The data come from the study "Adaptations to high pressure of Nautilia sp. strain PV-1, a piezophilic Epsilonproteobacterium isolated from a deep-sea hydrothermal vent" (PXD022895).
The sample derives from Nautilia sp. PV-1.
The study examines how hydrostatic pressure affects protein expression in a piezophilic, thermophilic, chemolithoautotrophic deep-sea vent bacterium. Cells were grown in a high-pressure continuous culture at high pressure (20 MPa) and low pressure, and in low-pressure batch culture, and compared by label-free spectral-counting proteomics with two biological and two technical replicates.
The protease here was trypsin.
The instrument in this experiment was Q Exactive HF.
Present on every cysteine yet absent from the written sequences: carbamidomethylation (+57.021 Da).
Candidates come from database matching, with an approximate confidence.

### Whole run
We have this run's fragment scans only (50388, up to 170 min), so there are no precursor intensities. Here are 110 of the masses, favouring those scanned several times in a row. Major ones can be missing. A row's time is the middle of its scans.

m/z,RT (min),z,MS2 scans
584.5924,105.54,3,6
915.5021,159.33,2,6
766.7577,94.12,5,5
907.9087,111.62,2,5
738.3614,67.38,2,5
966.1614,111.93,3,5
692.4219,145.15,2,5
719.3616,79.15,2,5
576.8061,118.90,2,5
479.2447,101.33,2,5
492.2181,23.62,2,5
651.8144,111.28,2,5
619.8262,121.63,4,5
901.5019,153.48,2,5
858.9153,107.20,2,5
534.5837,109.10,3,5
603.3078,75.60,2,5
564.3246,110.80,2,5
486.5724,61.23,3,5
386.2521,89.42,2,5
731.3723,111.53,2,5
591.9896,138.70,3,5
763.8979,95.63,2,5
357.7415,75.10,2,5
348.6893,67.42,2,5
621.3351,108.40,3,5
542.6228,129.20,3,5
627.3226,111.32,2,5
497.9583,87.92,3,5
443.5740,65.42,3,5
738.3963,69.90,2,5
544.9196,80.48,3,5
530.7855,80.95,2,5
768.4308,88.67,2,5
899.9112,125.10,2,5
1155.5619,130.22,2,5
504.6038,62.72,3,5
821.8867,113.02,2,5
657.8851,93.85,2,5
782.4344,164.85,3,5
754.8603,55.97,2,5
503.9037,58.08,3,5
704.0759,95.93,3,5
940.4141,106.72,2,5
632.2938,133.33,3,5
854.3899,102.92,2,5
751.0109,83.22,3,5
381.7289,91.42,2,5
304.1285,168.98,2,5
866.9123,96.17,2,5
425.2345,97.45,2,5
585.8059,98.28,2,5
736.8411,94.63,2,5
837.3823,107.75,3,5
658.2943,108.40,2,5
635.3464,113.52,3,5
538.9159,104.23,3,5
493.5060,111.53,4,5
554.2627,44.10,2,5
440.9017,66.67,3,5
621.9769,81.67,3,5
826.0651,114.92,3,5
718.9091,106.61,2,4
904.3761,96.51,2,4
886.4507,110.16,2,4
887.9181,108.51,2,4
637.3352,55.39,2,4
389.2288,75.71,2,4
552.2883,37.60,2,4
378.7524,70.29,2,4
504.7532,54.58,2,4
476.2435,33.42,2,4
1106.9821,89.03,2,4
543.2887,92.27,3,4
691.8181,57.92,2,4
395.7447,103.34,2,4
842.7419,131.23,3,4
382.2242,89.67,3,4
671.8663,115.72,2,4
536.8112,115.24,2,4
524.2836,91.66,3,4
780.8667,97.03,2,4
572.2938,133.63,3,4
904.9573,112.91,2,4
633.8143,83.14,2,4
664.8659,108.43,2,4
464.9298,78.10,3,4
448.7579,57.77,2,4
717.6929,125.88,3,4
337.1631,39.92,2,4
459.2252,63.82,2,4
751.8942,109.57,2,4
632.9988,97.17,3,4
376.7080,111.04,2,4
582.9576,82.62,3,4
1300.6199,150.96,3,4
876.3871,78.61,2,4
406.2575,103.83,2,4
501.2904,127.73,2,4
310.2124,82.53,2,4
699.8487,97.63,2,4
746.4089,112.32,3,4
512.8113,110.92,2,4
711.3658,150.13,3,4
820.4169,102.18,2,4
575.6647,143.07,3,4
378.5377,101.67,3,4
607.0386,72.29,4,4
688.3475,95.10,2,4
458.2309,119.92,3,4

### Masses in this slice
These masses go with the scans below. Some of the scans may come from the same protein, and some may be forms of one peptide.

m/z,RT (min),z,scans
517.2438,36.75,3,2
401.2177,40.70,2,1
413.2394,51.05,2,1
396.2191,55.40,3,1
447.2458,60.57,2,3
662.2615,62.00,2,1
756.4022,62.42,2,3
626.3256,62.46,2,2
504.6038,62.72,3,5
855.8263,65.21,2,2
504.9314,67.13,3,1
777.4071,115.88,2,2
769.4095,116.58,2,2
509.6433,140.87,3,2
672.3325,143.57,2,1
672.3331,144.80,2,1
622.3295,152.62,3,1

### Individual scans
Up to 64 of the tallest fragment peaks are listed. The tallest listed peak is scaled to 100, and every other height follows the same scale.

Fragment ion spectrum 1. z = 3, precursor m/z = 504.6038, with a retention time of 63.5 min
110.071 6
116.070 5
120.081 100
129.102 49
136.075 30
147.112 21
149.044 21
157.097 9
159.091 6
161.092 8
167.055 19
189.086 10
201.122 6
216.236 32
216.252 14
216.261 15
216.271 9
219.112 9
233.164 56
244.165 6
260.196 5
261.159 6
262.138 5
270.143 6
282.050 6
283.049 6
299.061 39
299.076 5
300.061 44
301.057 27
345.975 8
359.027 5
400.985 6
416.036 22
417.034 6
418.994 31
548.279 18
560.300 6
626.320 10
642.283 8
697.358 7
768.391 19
Match: FLGVAQQAHEGNLK [high, 99%]
Interpreted peaks:
| m/z | ion |
|---|---|
| 147.112 | y1 |
| 260.196 | y2 |
| 560.300 | y5 |
| 697.358 | y6 |
| 768.391 | y7 |
| 548.279 | y10^2 |
| 626.320 | y12^2 |
| 261.159 | b2 |
| 129.102 | y1-H2O |
| 233.164 | a2 |
| 110.071 | imm. H |
| 120.081 | imm. F |

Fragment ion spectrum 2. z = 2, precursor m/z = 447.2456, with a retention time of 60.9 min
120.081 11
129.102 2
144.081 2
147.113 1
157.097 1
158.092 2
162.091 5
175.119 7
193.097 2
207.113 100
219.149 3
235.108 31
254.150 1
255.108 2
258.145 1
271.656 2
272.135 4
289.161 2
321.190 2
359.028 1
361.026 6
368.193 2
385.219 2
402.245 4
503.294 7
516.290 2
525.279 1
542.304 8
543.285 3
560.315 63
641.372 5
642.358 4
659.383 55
Match: SFVGTLNR [high, 99%]
Interpreted peaks:
| m/z | ion |
|---|---|
| 175.119 | y1 |
| 289.161 | y2 |
| 402.245 | y3 |
| 503.294 | y4 |
| 560.315 | y5 |
| 659.383 | y6 |
| 235.108 | b2 |
| 158.092 | y1-NH3 |
| 272.135 | y2-NH3 |
| 385.219 | y3-NH3 |
| 542.304 | y5-H2O |
| 543.285 | y5-NH3 |
| 271.656 | y5-H2O^2 |
| 641.372 | y6-H2O |
| 642.358 | y6-NH3 |
| 321.190 | y6-H2O^2 |
| 207.113 | a2 |
| 129.102 | internal VG-CO |
| 157.097 | internal VG |
| 258.145 | internal VGT |
| 120.081 | imm. F |

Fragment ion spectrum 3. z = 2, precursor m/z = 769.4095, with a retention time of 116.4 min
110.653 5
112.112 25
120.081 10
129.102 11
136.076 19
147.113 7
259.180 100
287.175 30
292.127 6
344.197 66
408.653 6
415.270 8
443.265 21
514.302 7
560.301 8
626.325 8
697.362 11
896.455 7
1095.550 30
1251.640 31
Against scan 1, this peptide measures about 26.01 Da heavier. Recurring here: scan 1's y1, y5, y6 and y12^2. Moved by the same mass: that scan's b2 to 287.175.
Match: [+26.0157]-FLGVAQQAHEGNLK [fairly high, 90%]
Interpreted peaks:
| m/z | ion |
|---|---|
| 147.113 | y1 |
| 560.301 | y5 |
| 697.362 | y6 |
| 896.455 | y8 |
| 1095.550 | y10 |
| 1251.640 | y12 |
| 626.325 | y12^2 |
| 287.175 | b2 |
| 344.197 | b3 |
| 443.265 | b4 |
| 514.302 | b5 |
| 129.102 | y1-H2O |
| 259.180 | a2 |
| 415.270 | a4 |
| 120.081 | imm. F |

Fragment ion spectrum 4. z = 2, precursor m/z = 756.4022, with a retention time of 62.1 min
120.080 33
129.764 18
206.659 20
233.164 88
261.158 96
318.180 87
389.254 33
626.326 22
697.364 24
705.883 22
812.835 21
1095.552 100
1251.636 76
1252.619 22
The same neutral mass as scan 1, in a different charge state. Recurring here: scan 1's b2, y6 and y12^2.
Match: FLGVAQQAHEGNLK [fairly high, 90%]
Interpreted peaks:
| m/z | ion |
|---|---|
| 697.364 | y6 |
| 1095.552 | y10 |
| 1251.636 | y12 |
| 626.326 | y12^2 |
| 261.158 | b2 |
| 318.180 | b3 |
| 1252.619 | b12 |
| 233.164 | a2 |
| 120.080 | imm. F |

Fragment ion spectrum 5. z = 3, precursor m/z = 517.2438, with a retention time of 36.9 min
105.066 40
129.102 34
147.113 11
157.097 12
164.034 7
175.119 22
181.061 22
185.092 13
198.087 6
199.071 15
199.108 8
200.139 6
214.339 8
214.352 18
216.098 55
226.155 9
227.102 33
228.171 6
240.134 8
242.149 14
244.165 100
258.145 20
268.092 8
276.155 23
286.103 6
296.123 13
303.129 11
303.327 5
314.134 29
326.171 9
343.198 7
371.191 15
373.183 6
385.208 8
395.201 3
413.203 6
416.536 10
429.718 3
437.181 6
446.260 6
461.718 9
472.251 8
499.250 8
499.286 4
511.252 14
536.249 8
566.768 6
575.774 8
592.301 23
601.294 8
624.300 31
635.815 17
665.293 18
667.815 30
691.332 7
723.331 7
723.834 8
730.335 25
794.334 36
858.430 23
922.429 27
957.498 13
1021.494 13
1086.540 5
Match: not identified

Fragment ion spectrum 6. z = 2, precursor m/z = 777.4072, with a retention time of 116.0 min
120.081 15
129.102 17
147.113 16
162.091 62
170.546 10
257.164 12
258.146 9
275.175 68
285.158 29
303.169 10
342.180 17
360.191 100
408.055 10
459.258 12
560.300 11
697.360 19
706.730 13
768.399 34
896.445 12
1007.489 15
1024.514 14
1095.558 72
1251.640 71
Against scan 4, this peptide measures about 42.01 Da heavier. The peaks in common include that scan's y6, y10 and y12. Moved by the same mass: scan 4's b2 to 303.169, b3 to 360.191.
Match: [+42.0106]-FLGVAQQAHEGNLK [medium, 80%]
Interpreted peaks:
| m/z | ion |
|---|---|
| 147.113 | y1 |
| 560.300 | y5 |
| 697.360 | y6 |
| 768.399 | y7 |
| 1024.514 | y9 |
| 1095.558 | y10 |
| 1251.640 | y12 |
| 303.169 | b2 |
| 360.191 | b3 |
| 459.258 | b4 |
| 129.102 | y1-H2O |
| 1007.489 | y9-NH3 |
| 285.158 | b2-H2O |
| 342.180 | b3-H2O |
| 162.091 | a1 |
| 275.175 | a2 |
| 120.081 | imm. F |

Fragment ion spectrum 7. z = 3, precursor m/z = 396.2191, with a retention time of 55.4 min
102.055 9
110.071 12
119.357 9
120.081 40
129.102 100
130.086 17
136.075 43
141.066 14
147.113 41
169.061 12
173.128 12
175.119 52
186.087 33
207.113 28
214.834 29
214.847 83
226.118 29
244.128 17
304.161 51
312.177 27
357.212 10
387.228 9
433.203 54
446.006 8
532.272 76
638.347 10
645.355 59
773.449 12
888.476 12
Match: ANIDKIVEER [high, 99%]
Interpreted peaks:
| m/z | ion |
|---|---|
| 175.119 | y1 |
| 304.161 | y2 |
| 433.203 | y3 |
| 532.272 | y4 |
| 645.355 | y5 |
| 773.449 | y6 |
| 387.228 | y6^2 |
| 888.476 | y7 |
| 186.087 | b2 |
| 169.061 | b2-NH3 |
| 638.347 | b6-NH3 |
| 244.128 | internal DK |
| 357.212 | internal IDK |
| 102.055 | imm. E |

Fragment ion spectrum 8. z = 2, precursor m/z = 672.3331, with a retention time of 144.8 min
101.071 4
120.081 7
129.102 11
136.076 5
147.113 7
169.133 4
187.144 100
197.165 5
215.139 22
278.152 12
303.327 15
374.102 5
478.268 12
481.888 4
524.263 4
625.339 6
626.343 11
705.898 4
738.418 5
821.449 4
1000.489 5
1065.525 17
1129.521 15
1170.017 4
Match: TLEDM[+15.9949]LFSLMK [high, 99%]
Interpreted peaks:
| m/z | ion |
|---|---|
| 147.113 | y1 |
| 278.152 | y2 |
| 478.268 | y4 |
| 625.339 | y5 |
| 738.418 | y6 |
| 1000.489 | y8 |
| 1129.521 | y9 |
| 215.139 | b2 |
| 129.102 | y1-H2O |
| 1065.525 | y9-CH4SO |
| 187.144 | a2 |
| 120.081 | imm. F |

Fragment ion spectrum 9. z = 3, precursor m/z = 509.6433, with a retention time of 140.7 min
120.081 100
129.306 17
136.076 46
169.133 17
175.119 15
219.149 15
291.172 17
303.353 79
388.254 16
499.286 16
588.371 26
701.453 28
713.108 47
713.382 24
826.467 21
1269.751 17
Match: LKGEADVLISILAGK [fairly high, 90%]
Interpreted peaks:
| m/z | ion |
|---|---|
| 388.254 | y4 |
| 588.371 | y6 |
| 701.453 | y7 |
| 499.286 | b5 |
| 713.382 | b7 |
| 826.467 | b8 |

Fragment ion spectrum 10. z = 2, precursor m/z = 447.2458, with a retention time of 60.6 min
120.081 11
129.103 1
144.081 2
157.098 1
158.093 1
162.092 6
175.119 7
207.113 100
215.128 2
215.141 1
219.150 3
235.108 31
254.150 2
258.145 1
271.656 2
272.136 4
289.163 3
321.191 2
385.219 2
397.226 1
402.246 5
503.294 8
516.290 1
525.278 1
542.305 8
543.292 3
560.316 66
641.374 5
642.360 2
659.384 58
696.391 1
The same precursor as scan 2 and at about the same time. Recurring here: that scan's b2, y1, y2, y3, y4, y5 and y6.
Match: SFVGTLNR [high, 99%]
Interpreted peaks:
| m/z | ion |
|---|---|
| 175.119 | y1 |
| 289.163 | y2 |
| 402.246 | y3 |
| 503.294 | y4 |
| 560.316 | y5 |
| 659.384 | y6 |
| 235.108 | b2 |
| 158.093 | y1-NH3 |
| 272.136 | y2-NH3 |
| 385.219 | y3-NH3 |
| 542.305 | y5-H2O |
| 543.292 | y5-NH3 |
| 271.656 | y5-H2O^2 |
| 641.374 | y6-H2O |
| 642.360 | y6-NH3 |
| 321.191 | y6-H2O^2 |
| 207.113 | a2 |
| 129.103 | internal VG-CO |
| 157.098 | internal VG |
| 215.141 | internal TL |
| 258.145 | internal VGT |
| 120.081 | imm. F |

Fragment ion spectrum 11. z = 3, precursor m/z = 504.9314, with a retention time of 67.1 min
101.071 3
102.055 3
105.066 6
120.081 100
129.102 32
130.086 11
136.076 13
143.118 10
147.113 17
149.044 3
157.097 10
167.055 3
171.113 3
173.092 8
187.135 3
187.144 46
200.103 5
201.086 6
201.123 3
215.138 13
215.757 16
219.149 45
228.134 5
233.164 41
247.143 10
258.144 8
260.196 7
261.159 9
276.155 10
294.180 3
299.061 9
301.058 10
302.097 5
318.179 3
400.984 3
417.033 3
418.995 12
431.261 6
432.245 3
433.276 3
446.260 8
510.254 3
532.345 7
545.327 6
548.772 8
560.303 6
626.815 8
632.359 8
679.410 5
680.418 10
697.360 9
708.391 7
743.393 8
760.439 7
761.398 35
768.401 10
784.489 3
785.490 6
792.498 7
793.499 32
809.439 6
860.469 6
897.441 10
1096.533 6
Compared with scan 4, the neutral mass is about 0.98 Da heavier. The peaks in common include that scan's b2, b3 and y6. Shifted by that mass, divided by the ion's charge: scan 4's y10 to 1096.533, y12^2 to 626.815.
Match: FLGVAQQ[+0.9840]AHEGNLK [fairly high, 95%]; or FLGVAQ[+0.9840]QAHEGNLK [very low, 5%]
The peaks do not settle the modification site.
Interpreted peaks (top candidate):
| m/z | ion |
|---|---|
| 147.113 | y1 |
| 260.196 | y2 |
| 431.261 | y4 |
| 560.303 | y5 |
| 697.360 | y6 |
| 768.401 | y7 |
| 897.441 | y8 |
| 1096.533 | y10 |
| 548.772 | y10^2 |
| 626.815 | y12^2 |
| 261.159 | b2 |
| 318.179 | b3 |
| 129.102 | y1-H2O |
| 130.086 | y1-NH3 |
| 233.164 | a2 |
| 228.134 | internal GVA |
| 101.071 | imm. Q |
| 102.055 | imm. E |
| 120.081 | imm. F |

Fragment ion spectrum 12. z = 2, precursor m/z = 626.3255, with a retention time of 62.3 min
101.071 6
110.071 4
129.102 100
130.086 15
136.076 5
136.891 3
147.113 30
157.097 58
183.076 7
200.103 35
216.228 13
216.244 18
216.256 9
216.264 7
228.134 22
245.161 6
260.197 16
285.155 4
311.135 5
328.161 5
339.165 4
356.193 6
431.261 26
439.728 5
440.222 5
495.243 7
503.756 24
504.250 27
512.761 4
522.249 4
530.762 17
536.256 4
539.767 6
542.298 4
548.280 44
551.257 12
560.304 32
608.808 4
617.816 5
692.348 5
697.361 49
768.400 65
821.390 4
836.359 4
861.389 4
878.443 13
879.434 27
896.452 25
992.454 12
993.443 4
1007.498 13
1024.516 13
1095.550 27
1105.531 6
Against scan 1, the neutral mass is about 260.15 Da lighter. Recurring here: scan 1's y1, y2, y5, y6, y7 and y10^2.
Match: GVAQQAHEGNLK [high, 99%]
Interpreted peaks:
| m/z | ion |
|---|---|
| 147.113 | y1 |
| 260.197 | y2 |
| 431.261 | y4 |
| 560.304 | y5 |
| 697.361 | y6 |
| 768.400 | y7 |
| 896.452 | y8 |
| 1024.516 | y9 |
| 512.761 | y9^2 |
| 1095.550 | y10 |
| 548.280 | y10^2 |
| 157.097 | b2 |
| 228.134 | b3 |
| 356.193 | b4 |
| 692.348 | b7 |
| 821.390 | b8 |
| 992.454 | b10 |
| 1105.531 | b11 |
| 130.086 | y1-NH3 |
| 542.298 | y5-H2O |
| 878.443 | y8-H2O |
| 879.434 | y8-NH3 |
| 439.728 | y8-H2O^2 |
| 440.222 | y8-NH3^2 |
| 1007.498 | y9-NH3 |
| 503.756 | y9-H2O^2 |
| 504.250 | y9-NH3^2 |
| 539.767 | y10-NH3^2 |
| 339.165 | b4-NH3 |
| 861.389 | b9-NH3 |
| 129.102 | a2 |
| 617.816 | parent-NH3^2 |
| 200.103 | internal AQ |
| 285.155 | internal GNL |
| 328.161 | internal AQQ |
| 101.071 | imm. Q |
| 110.071 | imm. H |

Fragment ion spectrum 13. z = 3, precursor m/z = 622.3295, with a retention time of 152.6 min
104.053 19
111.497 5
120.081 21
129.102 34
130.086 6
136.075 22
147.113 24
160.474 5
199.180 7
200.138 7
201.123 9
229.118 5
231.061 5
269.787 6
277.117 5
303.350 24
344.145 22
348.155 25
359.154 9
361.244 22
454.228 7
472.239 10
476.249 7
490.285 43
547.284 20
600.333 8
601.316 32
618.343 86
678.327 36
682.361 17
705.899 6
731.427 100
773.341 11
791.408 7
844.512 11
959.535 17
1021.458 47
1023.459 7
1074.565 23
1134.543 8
Match: not identified

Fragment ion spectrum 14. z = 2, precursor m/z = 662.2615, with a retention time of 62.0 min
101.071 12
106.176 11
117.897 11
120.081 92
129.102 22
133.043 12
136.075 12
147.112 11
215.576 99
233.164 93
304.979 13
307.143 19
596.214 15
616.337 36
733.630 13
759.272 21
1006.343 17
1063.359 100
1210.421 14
Match: LFGSCYCECK [high, 99%]
Interpreted peaks:
| m/z | ion |
|---|---|
| 147.112 | y1 |
| 307.143 | y2 |
| 596.214 | y4 |
| 759.272 | y5 |
| 1006.343 | y7 |
| 1063.359 | y8 |
| 1210.421 | y9 |
| 129.102 | y1-H2O |
| 233.164 | a2 |
| 120.081 | imm. F |
| 133.043 | imm. C(cam) |
| 136.075 | imm. Y |

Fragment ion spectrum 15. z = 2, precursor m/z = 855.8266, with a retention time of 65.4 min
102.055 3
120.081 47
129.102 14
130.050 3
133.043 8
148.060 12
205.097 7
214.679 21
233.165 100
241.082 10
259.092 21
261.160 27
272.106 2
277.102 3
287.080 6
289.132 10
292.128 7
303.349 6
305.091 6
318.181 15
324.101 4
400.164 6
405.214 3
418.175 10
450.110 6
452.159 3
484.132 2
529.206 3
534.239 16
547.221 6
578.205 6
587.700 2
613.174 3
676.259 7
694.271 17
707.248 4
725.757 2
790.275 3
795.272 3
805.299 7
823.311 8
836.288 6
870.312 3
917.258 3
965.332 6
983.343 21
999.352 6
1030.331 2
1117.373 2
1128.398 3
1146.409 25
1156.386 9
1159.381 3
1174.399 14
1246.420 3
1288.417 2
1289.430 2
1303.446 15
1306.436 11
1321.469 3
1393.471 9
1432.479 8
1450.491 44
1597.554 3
Relative to scan 14, the neutral mass is about 387.13 Da heavier. Shifted by that mass: scan 14's y1 to 534.239 (y4 here), y2 to 694.271 (y5 here), y4 to 983.343 (y7 here), y5 to 1146.409 (y8 here), y7 to 1393.471 (y10 here).
Match: LFGSCYCECKEEE [high, 99%]
Interpreted peaks:
| m/z | ion |
|---|---|
| 148.060 | y1 |
| 277.102 | y2 |
| 534.239 | y4 |
| 694.271 | y5 |
| 823.311 | y6 |
| 983.343 | y7 |
| 1146.409 | y8 |
| 1306.436 | y9 |
| 1393.471 | y10 |
| 1450.491 | y11 |
| 1597.554 | y12 |
| 261.160 | b2 |
| 318.181 | b3 |
| 405.214 | b4 |
| 130.050 | y1-H2O |
| 259.092 | y2-H2O |
| 676.259 | y5-H2O |
| 805.299 | y6-H2O |
| 965.332 | y7-H2O |
| 1128.398 | y8-H2O |
| 1288.417 | y9-H2O |
| 1432.479 | y11-H2O |
| 790.275 | y12-H2O^2 |
| 233.165 | a2 |
| 205.097 | internal FG |
| 287.080 | internal GSC-H2O |
| 289.132 | internal CK |
| 292.128 | internal FGS |
| 305.091 | internal GSC |
| 324.101 | internal CY |
| 400.164 | internal ECK-H2O |
| 418.175 | internal ECK |
| 450.110 | internal CEC |
| 452.159 | internal FGSC |
| 484.132 | internal CYC |
| 547.221 | internal ECKE |
| 578.205 | internal CECK |
| 613.174 | internal CYCE |
| 102.055 | imm. E |
| 120.081 | imm. F |
| 133.043 | imm. C(cam) |
| 1289.430 | y9-H2O+i |

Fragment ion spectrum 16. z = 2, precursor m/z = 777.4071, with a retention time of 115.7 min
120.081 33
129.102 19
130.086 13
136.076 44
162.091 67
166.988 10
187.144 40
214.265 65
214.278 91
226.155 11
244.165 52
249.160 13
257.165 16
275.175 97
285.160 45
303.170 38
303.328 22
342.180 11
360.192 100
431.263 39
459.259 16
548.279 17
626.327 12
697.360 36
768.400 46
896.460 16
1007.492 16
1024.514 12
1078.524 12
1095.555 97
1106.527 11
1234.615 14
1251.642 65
Compared with scan 4, this peptide measures about 42.01 Da heavier. Recurring here: scan 4's y6, y10, y12 and y12^2. Shifted by that mass: scan 4's b2 to 303.170, b3 to 360.192.
Match: [+42.0106]-FLGVAQQAHEGNLK [medium, 75%]
Interpreted peaks:
| m/z | ion |
|---|---|
| 431.263 | y4 |
| 697.360 | y6 |
| 768.400 | y7 |
| 896.460 | y8 |
| 1024.514 | y9 |
| 1095.555 | y10 |
| 548.279 | y10^2 |
| 1251.642 | y12 |
| 626.327 | y12^2 |
| 303.170 | b2 |
| 360.192 | b3 |
| 459.259 | b4 |
| 129.102 | y1-H2O |
| 130.086 | y1-NH3 |
| 1007.492 | y9-NH3 |
| 1078.524 | y10-NH3 |
| 1234.615 | y12-NH3 |
| 285.160 | b2-H2O |
| 342.180 | b3-H2O |
| 1106.527 | b10-NH3 |
| 162.091 | a1 |
| 275.175 | a2 |
| 120.081 | imm. F |

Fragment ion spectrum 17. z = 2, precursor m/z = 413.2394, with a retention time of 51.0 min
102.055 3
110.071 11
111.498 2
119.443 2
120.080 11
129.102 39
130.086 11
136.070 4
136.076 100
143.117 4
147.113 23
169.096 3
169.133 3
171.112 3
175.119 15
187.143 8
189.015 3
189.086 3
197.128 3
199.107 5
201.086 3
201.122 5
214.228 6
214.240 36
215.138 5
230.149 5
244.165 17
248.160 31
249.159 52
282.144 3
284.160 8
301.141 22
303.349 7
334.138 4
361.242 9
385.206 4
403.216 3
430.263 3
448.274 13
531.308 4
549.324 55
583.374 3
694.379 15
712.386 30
Match: LYTSLTK [high, 98%]
Interpreted peaks:
| m/z | ion |
|---|---|
| 147.113 | y1 |
| 248.160 | y2 |
| 361.242 | y3 |
| 448.274 | y4 |
| 549.324 | y5 |
| 712.386 | y6 |
| 129.102 | y1-H2O |
| 130.086 | y1-NH3 |
| 230.149 | y2-H2O |
| 430.263 | y4-H2O |
| 531.308 | y5-H2O |
| 694.379 | y6-H2O |
| 249.159 | a2 |
| 187.143 | internal LT-CO |
| 189.086 | internal TS |
| 197.128 | internal LT-H2O |
| 201.122 | internal SL |
| 215.138 | internal LT |
| 403.216 | internal TSLT |
| 136.076 | imm. Y |

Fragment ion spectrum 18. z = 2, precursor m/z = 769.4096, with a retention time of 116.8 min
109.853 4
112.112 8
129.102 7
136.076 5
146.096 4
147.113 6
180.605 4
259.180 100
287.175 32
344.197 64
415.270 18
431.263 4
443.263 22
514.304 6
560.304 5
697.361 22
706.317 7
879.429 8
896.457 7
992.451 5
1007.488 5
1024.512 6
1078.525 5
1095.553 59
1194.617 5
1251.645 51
Same precursor as scan 3 and at about the same time. The peaks in common include scan 3's b4, b5, y1, y5, y6, y8, y10 and y12.
Match: [+26.0157]-FLGVAQQAHEGNLK [fairly high, 90%]
Interpreted peaks:
| m/z | ion |
|---|---|
| 147.113 | y1 |
| 431.263 | y4 |
| 560.304 | y5 |
| 697.361 | y6 |
| 896.457 | y8 |
| 1024.512 | y9 |
| 1095.553 | y10 |
| 1194.617 | y11 |
| 1251.645 | y12 |
| 287.175 | b2 |
| 344.197 | b3 |
| 443.263 | b4 |
| 514.304 | b5 |
| 129.102 | y1-H2O |
| 879.429 | y8-NH3 |
| 1007.488 | y9-NH3 |
| 1078.525 | y10-NH3 |
| 146.096 | a1 |
| 259.180 | a2 |
| 415.270 | a4 |

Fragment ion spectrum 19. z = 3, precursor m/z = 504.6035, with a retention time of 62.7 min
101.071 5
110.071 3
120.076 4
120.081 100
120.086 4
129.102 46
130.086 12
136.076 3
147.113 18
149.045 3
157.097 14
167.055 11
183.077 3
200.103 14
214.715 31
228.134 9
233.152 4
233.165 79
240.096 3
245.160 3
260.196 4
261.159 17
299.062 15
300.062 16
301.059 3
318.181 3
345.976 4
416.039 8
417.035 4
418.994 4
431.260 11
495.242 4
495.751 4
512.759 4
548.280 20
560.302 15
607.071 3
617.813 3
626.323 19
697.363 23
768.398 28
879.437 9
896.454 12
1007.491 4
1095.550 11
The same precursor as scan 1. The peaks in common include that scan's b2, y1, y2, y5, y6, y7, y10^2 and y12^2.
Match: FLGVAQQAHEGNLK [high, 99%]
Interpreted peaks:
| m/z | ion |
|---|---|
| 147.113 | y1 |
| 260.196 | y2 |
| 431.260 | y4 |
| 560.302 | y5 |
| 697.363 | y6 |
| 768.398 | y7 |
| 896.454 | y8 |
| 512.759 | y9^2 |
| 1095.550 | y10 |
| 548.280 | y10^2 |
| 626.323 | y12^2 |
| 261.159 | b2 |
| 318.181 | b3 |
| 129.102 | y1-H2O |
| 130.086 | y1-NH3 |
| 879.437 | y8-NH3 |
| 1007.491 | y9-NH3 |
| 233.165 | a2 |
| 157.097 | internal GV |
| 200.103 | internal AQ |
| 228.134 | internal NL |
| 101.071 | imm. Q |
| 110.071 | imm. H |
| 120.081 | imm. F |

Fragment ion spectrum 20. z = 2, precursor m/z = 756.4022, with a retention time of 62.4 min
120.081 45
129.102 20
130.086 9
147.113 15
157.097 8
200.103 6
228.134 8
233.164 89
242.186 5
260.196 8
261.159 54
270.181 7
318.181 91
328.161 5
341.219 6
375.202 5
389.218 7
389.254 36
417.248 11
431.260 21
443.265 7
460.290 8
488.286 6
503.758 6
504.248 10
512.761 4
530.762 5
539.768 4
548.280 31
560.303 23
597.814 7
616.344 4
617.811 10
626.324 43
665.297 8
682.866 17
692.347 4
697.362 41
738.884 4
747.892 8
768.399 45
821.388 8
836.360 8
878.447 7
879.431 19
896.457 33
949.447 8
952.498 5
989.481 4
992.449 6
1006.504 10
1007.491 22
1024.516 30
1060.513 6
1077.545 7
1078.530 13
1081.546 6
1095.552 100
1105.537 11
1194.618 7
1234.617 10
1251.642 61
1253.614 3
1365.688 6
The same precursor as scan 4 and at about the same time. Shared peaks include that scan's b2, b3, y6, y10, y12 and y12^2.
Match: FLGVAQQAHEGNLK [high, 99%]
Interpreted peaks:
| m/z | ion |
|---|---|
| 147.113 | y1 |
| 260.196 | y2 |
| 431.260 | y4 |
| 560.303 | y5 |
| 697.362 | y6 |
| 768.399 | y7 |
| 896.457 | y8 |
| 1024.516 | y9 |
| 512.761 | y9^2 |
| 1095.552 | y10 |
| 548.280 | y10^2 |
| 1194.618 | y11 |
| 597.814 | y11^2 |
| 1251.642 | y12 |
| 626.324 | y12^2 |
| 682.866 | y13^2 |
| 261.159 | b2 |
| 318.181 | b3 |
| 417.248 | b4 |
| 488.286 | b5 |
| 616.344 | b6 |
| 952.498 | b9 |
| 1081.546 | b10 |
| 1365.688 | b13 |
| 129.102 | y1-H2O |
| 130.086 | y1-NH3 |
| 242.186 | y2-H2O |
| 878.447 | y8-H2O |
| 879.431 | y8-NH3 |
| 1006.504 | y9-H2O |
| 1007.491 | y9-NH3 |
| 503.758 | y9-H2O^2 |
| 504.248 | y9-NH3^2 |
| 1077.545 | y10-H2O |
| 1078.530 | y10-NH3 |
| 539.768 | y10-NH3^2 |
| 233.164 | a2 |
| 389.254 | a4 |
| 460.290 | a5 |
| 747.892 | parent-NH3^2 |
| 157.097 | internal GV |
| 200.103 | internal AQ |
| 228.134 | internal NL |
| 270.181 | internal LGV |
| 328.161 | internal AQQ |
| 341.219 | internal LGVA |
| 120.081 | imm. F |

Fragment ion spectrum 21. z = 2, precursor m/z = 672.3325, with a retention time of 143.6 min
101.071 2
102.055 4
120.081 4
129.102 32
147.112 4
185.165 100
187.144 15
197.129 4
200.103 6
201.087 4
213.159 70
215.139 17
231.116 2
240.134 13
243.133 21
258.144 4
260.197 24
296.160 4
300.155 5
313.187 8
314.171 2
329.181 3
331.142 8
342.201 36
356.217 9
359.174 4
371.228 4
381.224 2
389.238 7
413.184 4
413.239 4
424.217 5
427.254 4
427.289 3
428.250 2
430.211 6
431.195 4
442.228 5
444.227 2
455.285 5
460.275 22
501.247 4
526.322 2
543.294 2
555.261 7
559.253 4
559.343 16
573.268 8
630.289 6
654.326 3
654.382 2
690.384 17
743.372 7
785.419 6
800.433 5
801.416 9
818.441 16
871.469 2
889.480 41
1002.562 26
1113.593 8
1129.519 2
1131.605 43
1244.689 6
Match: TLEDM[+15.9949]LFSLMK [very low, 35%]; or TLEDMLFSLM[+15.9949]K [very low, 25%]
The peaks do not settle the modification site.
Interpreted peaks (top candidate):
| m/z | ion |
|---|---|
| 147.112 | y1 |
| 1129.519 | y9 |
| 215.139 | b2 |
| 129.102 | y1-H2O |
| 197.129 | b2-H2O |
| 187.144 | a2 |
| 102.055 | imm. E |
| 120.081 | imm. F |
Likely also present: VLELAQMVAEKL (2+, m/z 672.38): b2 213.159, y2 260.197, b3 342.201, y3 389.238, b4 455.285, y4 460.275, b5 526.322, y5 559.343, b6 654.382, y6 690.384, b7 785.419, y7 818.441, y8 889.480, y9 1002.562, y10 1131.605, y11 1244.689

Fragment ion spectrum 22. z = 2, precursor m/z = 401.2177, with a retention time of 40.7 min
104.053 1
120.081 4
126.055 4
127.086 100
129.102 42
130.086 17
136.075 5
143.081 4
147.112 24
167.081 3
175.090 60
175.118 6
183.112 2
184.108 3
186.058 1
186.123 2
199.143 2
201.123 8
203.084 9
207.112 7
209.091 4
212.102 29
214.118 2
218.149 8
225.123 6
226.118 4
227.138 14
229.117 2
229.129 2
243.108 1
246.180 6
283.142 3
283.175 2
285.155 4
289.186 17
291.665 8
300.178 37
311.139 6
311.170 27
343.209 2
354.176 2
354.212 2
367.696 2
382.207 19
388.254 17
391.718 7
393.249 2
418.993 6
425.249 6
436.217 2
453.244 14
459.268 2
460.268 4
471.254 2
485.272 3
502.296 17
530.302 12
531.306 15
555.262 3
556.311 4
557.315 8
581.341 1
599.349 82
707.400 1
Match: AMPNVAAK [fairly high, 95%]
Interpreted peaks:
| m/z | ion |
|---|---|
| 147.112 | y1 |
| 218.149 | y2 |
| 289.186 | y3 |
| 388.254 | y4 |
| 502.296 | y5 |
| 599.349 | y6 |
| 300.178 | y6^2 |
| 203.084 | b2 |
| 129.102 | y1-H2O |
| 130.086 | y1-NH3 |
| 201.123 | y2-NH3 |
| 485.272 | y5-NH3 |
| 291.665 | y6-NH3^2 |
| 175.090 | a2 |
| 143.081 | internal AA |
| 184.108 | internal PN-CO |
| 186.123 | internal NV-CO |
| 212.102 | internal PN |
| 214.118 | internal NV |
| 285.155 | internal NVA |
| 311.170 | internal PNV |
| 382.207 | internal PNVA |
| 453.244 | internal PNVAA |
| 104.053 | imm. M |

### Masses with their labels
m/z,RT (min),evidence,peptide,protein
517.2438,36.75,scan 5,not assigned,-
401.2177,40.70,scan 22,AMPNVAAK,proC
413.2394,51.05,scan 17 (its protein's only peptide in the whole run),LYTSLTK,Periplasmic protein (B9L9E9) (rests on one peptide)
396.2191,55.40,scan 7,ANIDKIVEER,YheB (B9L6J1)
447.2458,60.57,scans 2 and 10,SFVGTLNR,N-terminal methylation (B9LA71)
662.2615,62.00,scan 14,LFGSCYCECK,Inner membrane protein YgaP-like transmembrane domain-containing protein (B9L7H2)
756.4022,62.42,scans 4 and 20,FLGVAQQAHEGNLK,N-terminal methylation (B9LA71)
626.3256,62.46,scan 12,GVAQQAHEGNLK,N-terminal methylation (B9LA71)
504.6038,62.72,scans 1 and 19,FLGVAQQAHEGNLK,N-terminal methylation (B9LA71)
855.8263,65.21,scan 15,LFGSCYCECKEEE,Inner membrane protein YgaP-like transmembrane domain-containing protein (B9L7H2)
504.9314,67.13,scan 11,FLGVAQQ[+0.9840]AHEGNLK (site uncertain),N-terminal methylation (B9LA71)
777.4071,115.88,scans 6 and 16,[+42.0106]-FLGVAQQAHEGNLK (uncertain),"N-terminal methylation (B9LA71), if the peptide is right"
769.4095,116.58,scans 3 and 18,[+26.0157]-FLGVAQQAHEGNLK,N-terminal methylation (B9LA71)
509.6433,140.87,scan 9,LKGEADVLISILAGK,proC
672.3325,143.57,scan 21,TLEDM[+15.9949]LFSLMK (only a guess),"YheB (B9L6J1), if the peptide is right"
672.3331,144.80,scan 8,TLEDM[+15.9949]LFSLMK,YheB (B9L6J1)
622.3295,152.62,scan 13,not assigned,-

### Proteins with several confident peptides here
- Scans 1, 2, 3, 4, 10, 11, 12, 18, 19 and 20: 3 peptides of N-terminal methylation (NAMH_1133, B9LA71, Nautilia profundicola). These scans cover residues 28-49 of its 168 residues. Scans 6 and 16 may belong here too.
- Scans 7 and 8: 2 peptides of YheB (NAMH_1592, B9L6J1, Nautilia profundicola). These scans cover residues 184-193 and 201-211 of its 239 residues. Scan 21 may belong here too.
- Scans 9 and 22: 2 peptides of Pyrroline-5-carboxylate reductase (proC, B9L9C9, Nautilia profundicola). These scans cover residues 74-88 and 104-111 of its 245 residues.
- Scans 14 and 15: 2 peptides of Inner membrane protein YgaP-like transmembrane domain-containing protein (NAMH_0143, B9L7H2, Nautilia profundicola). These scans cover residues 65-77 of its 77 residues.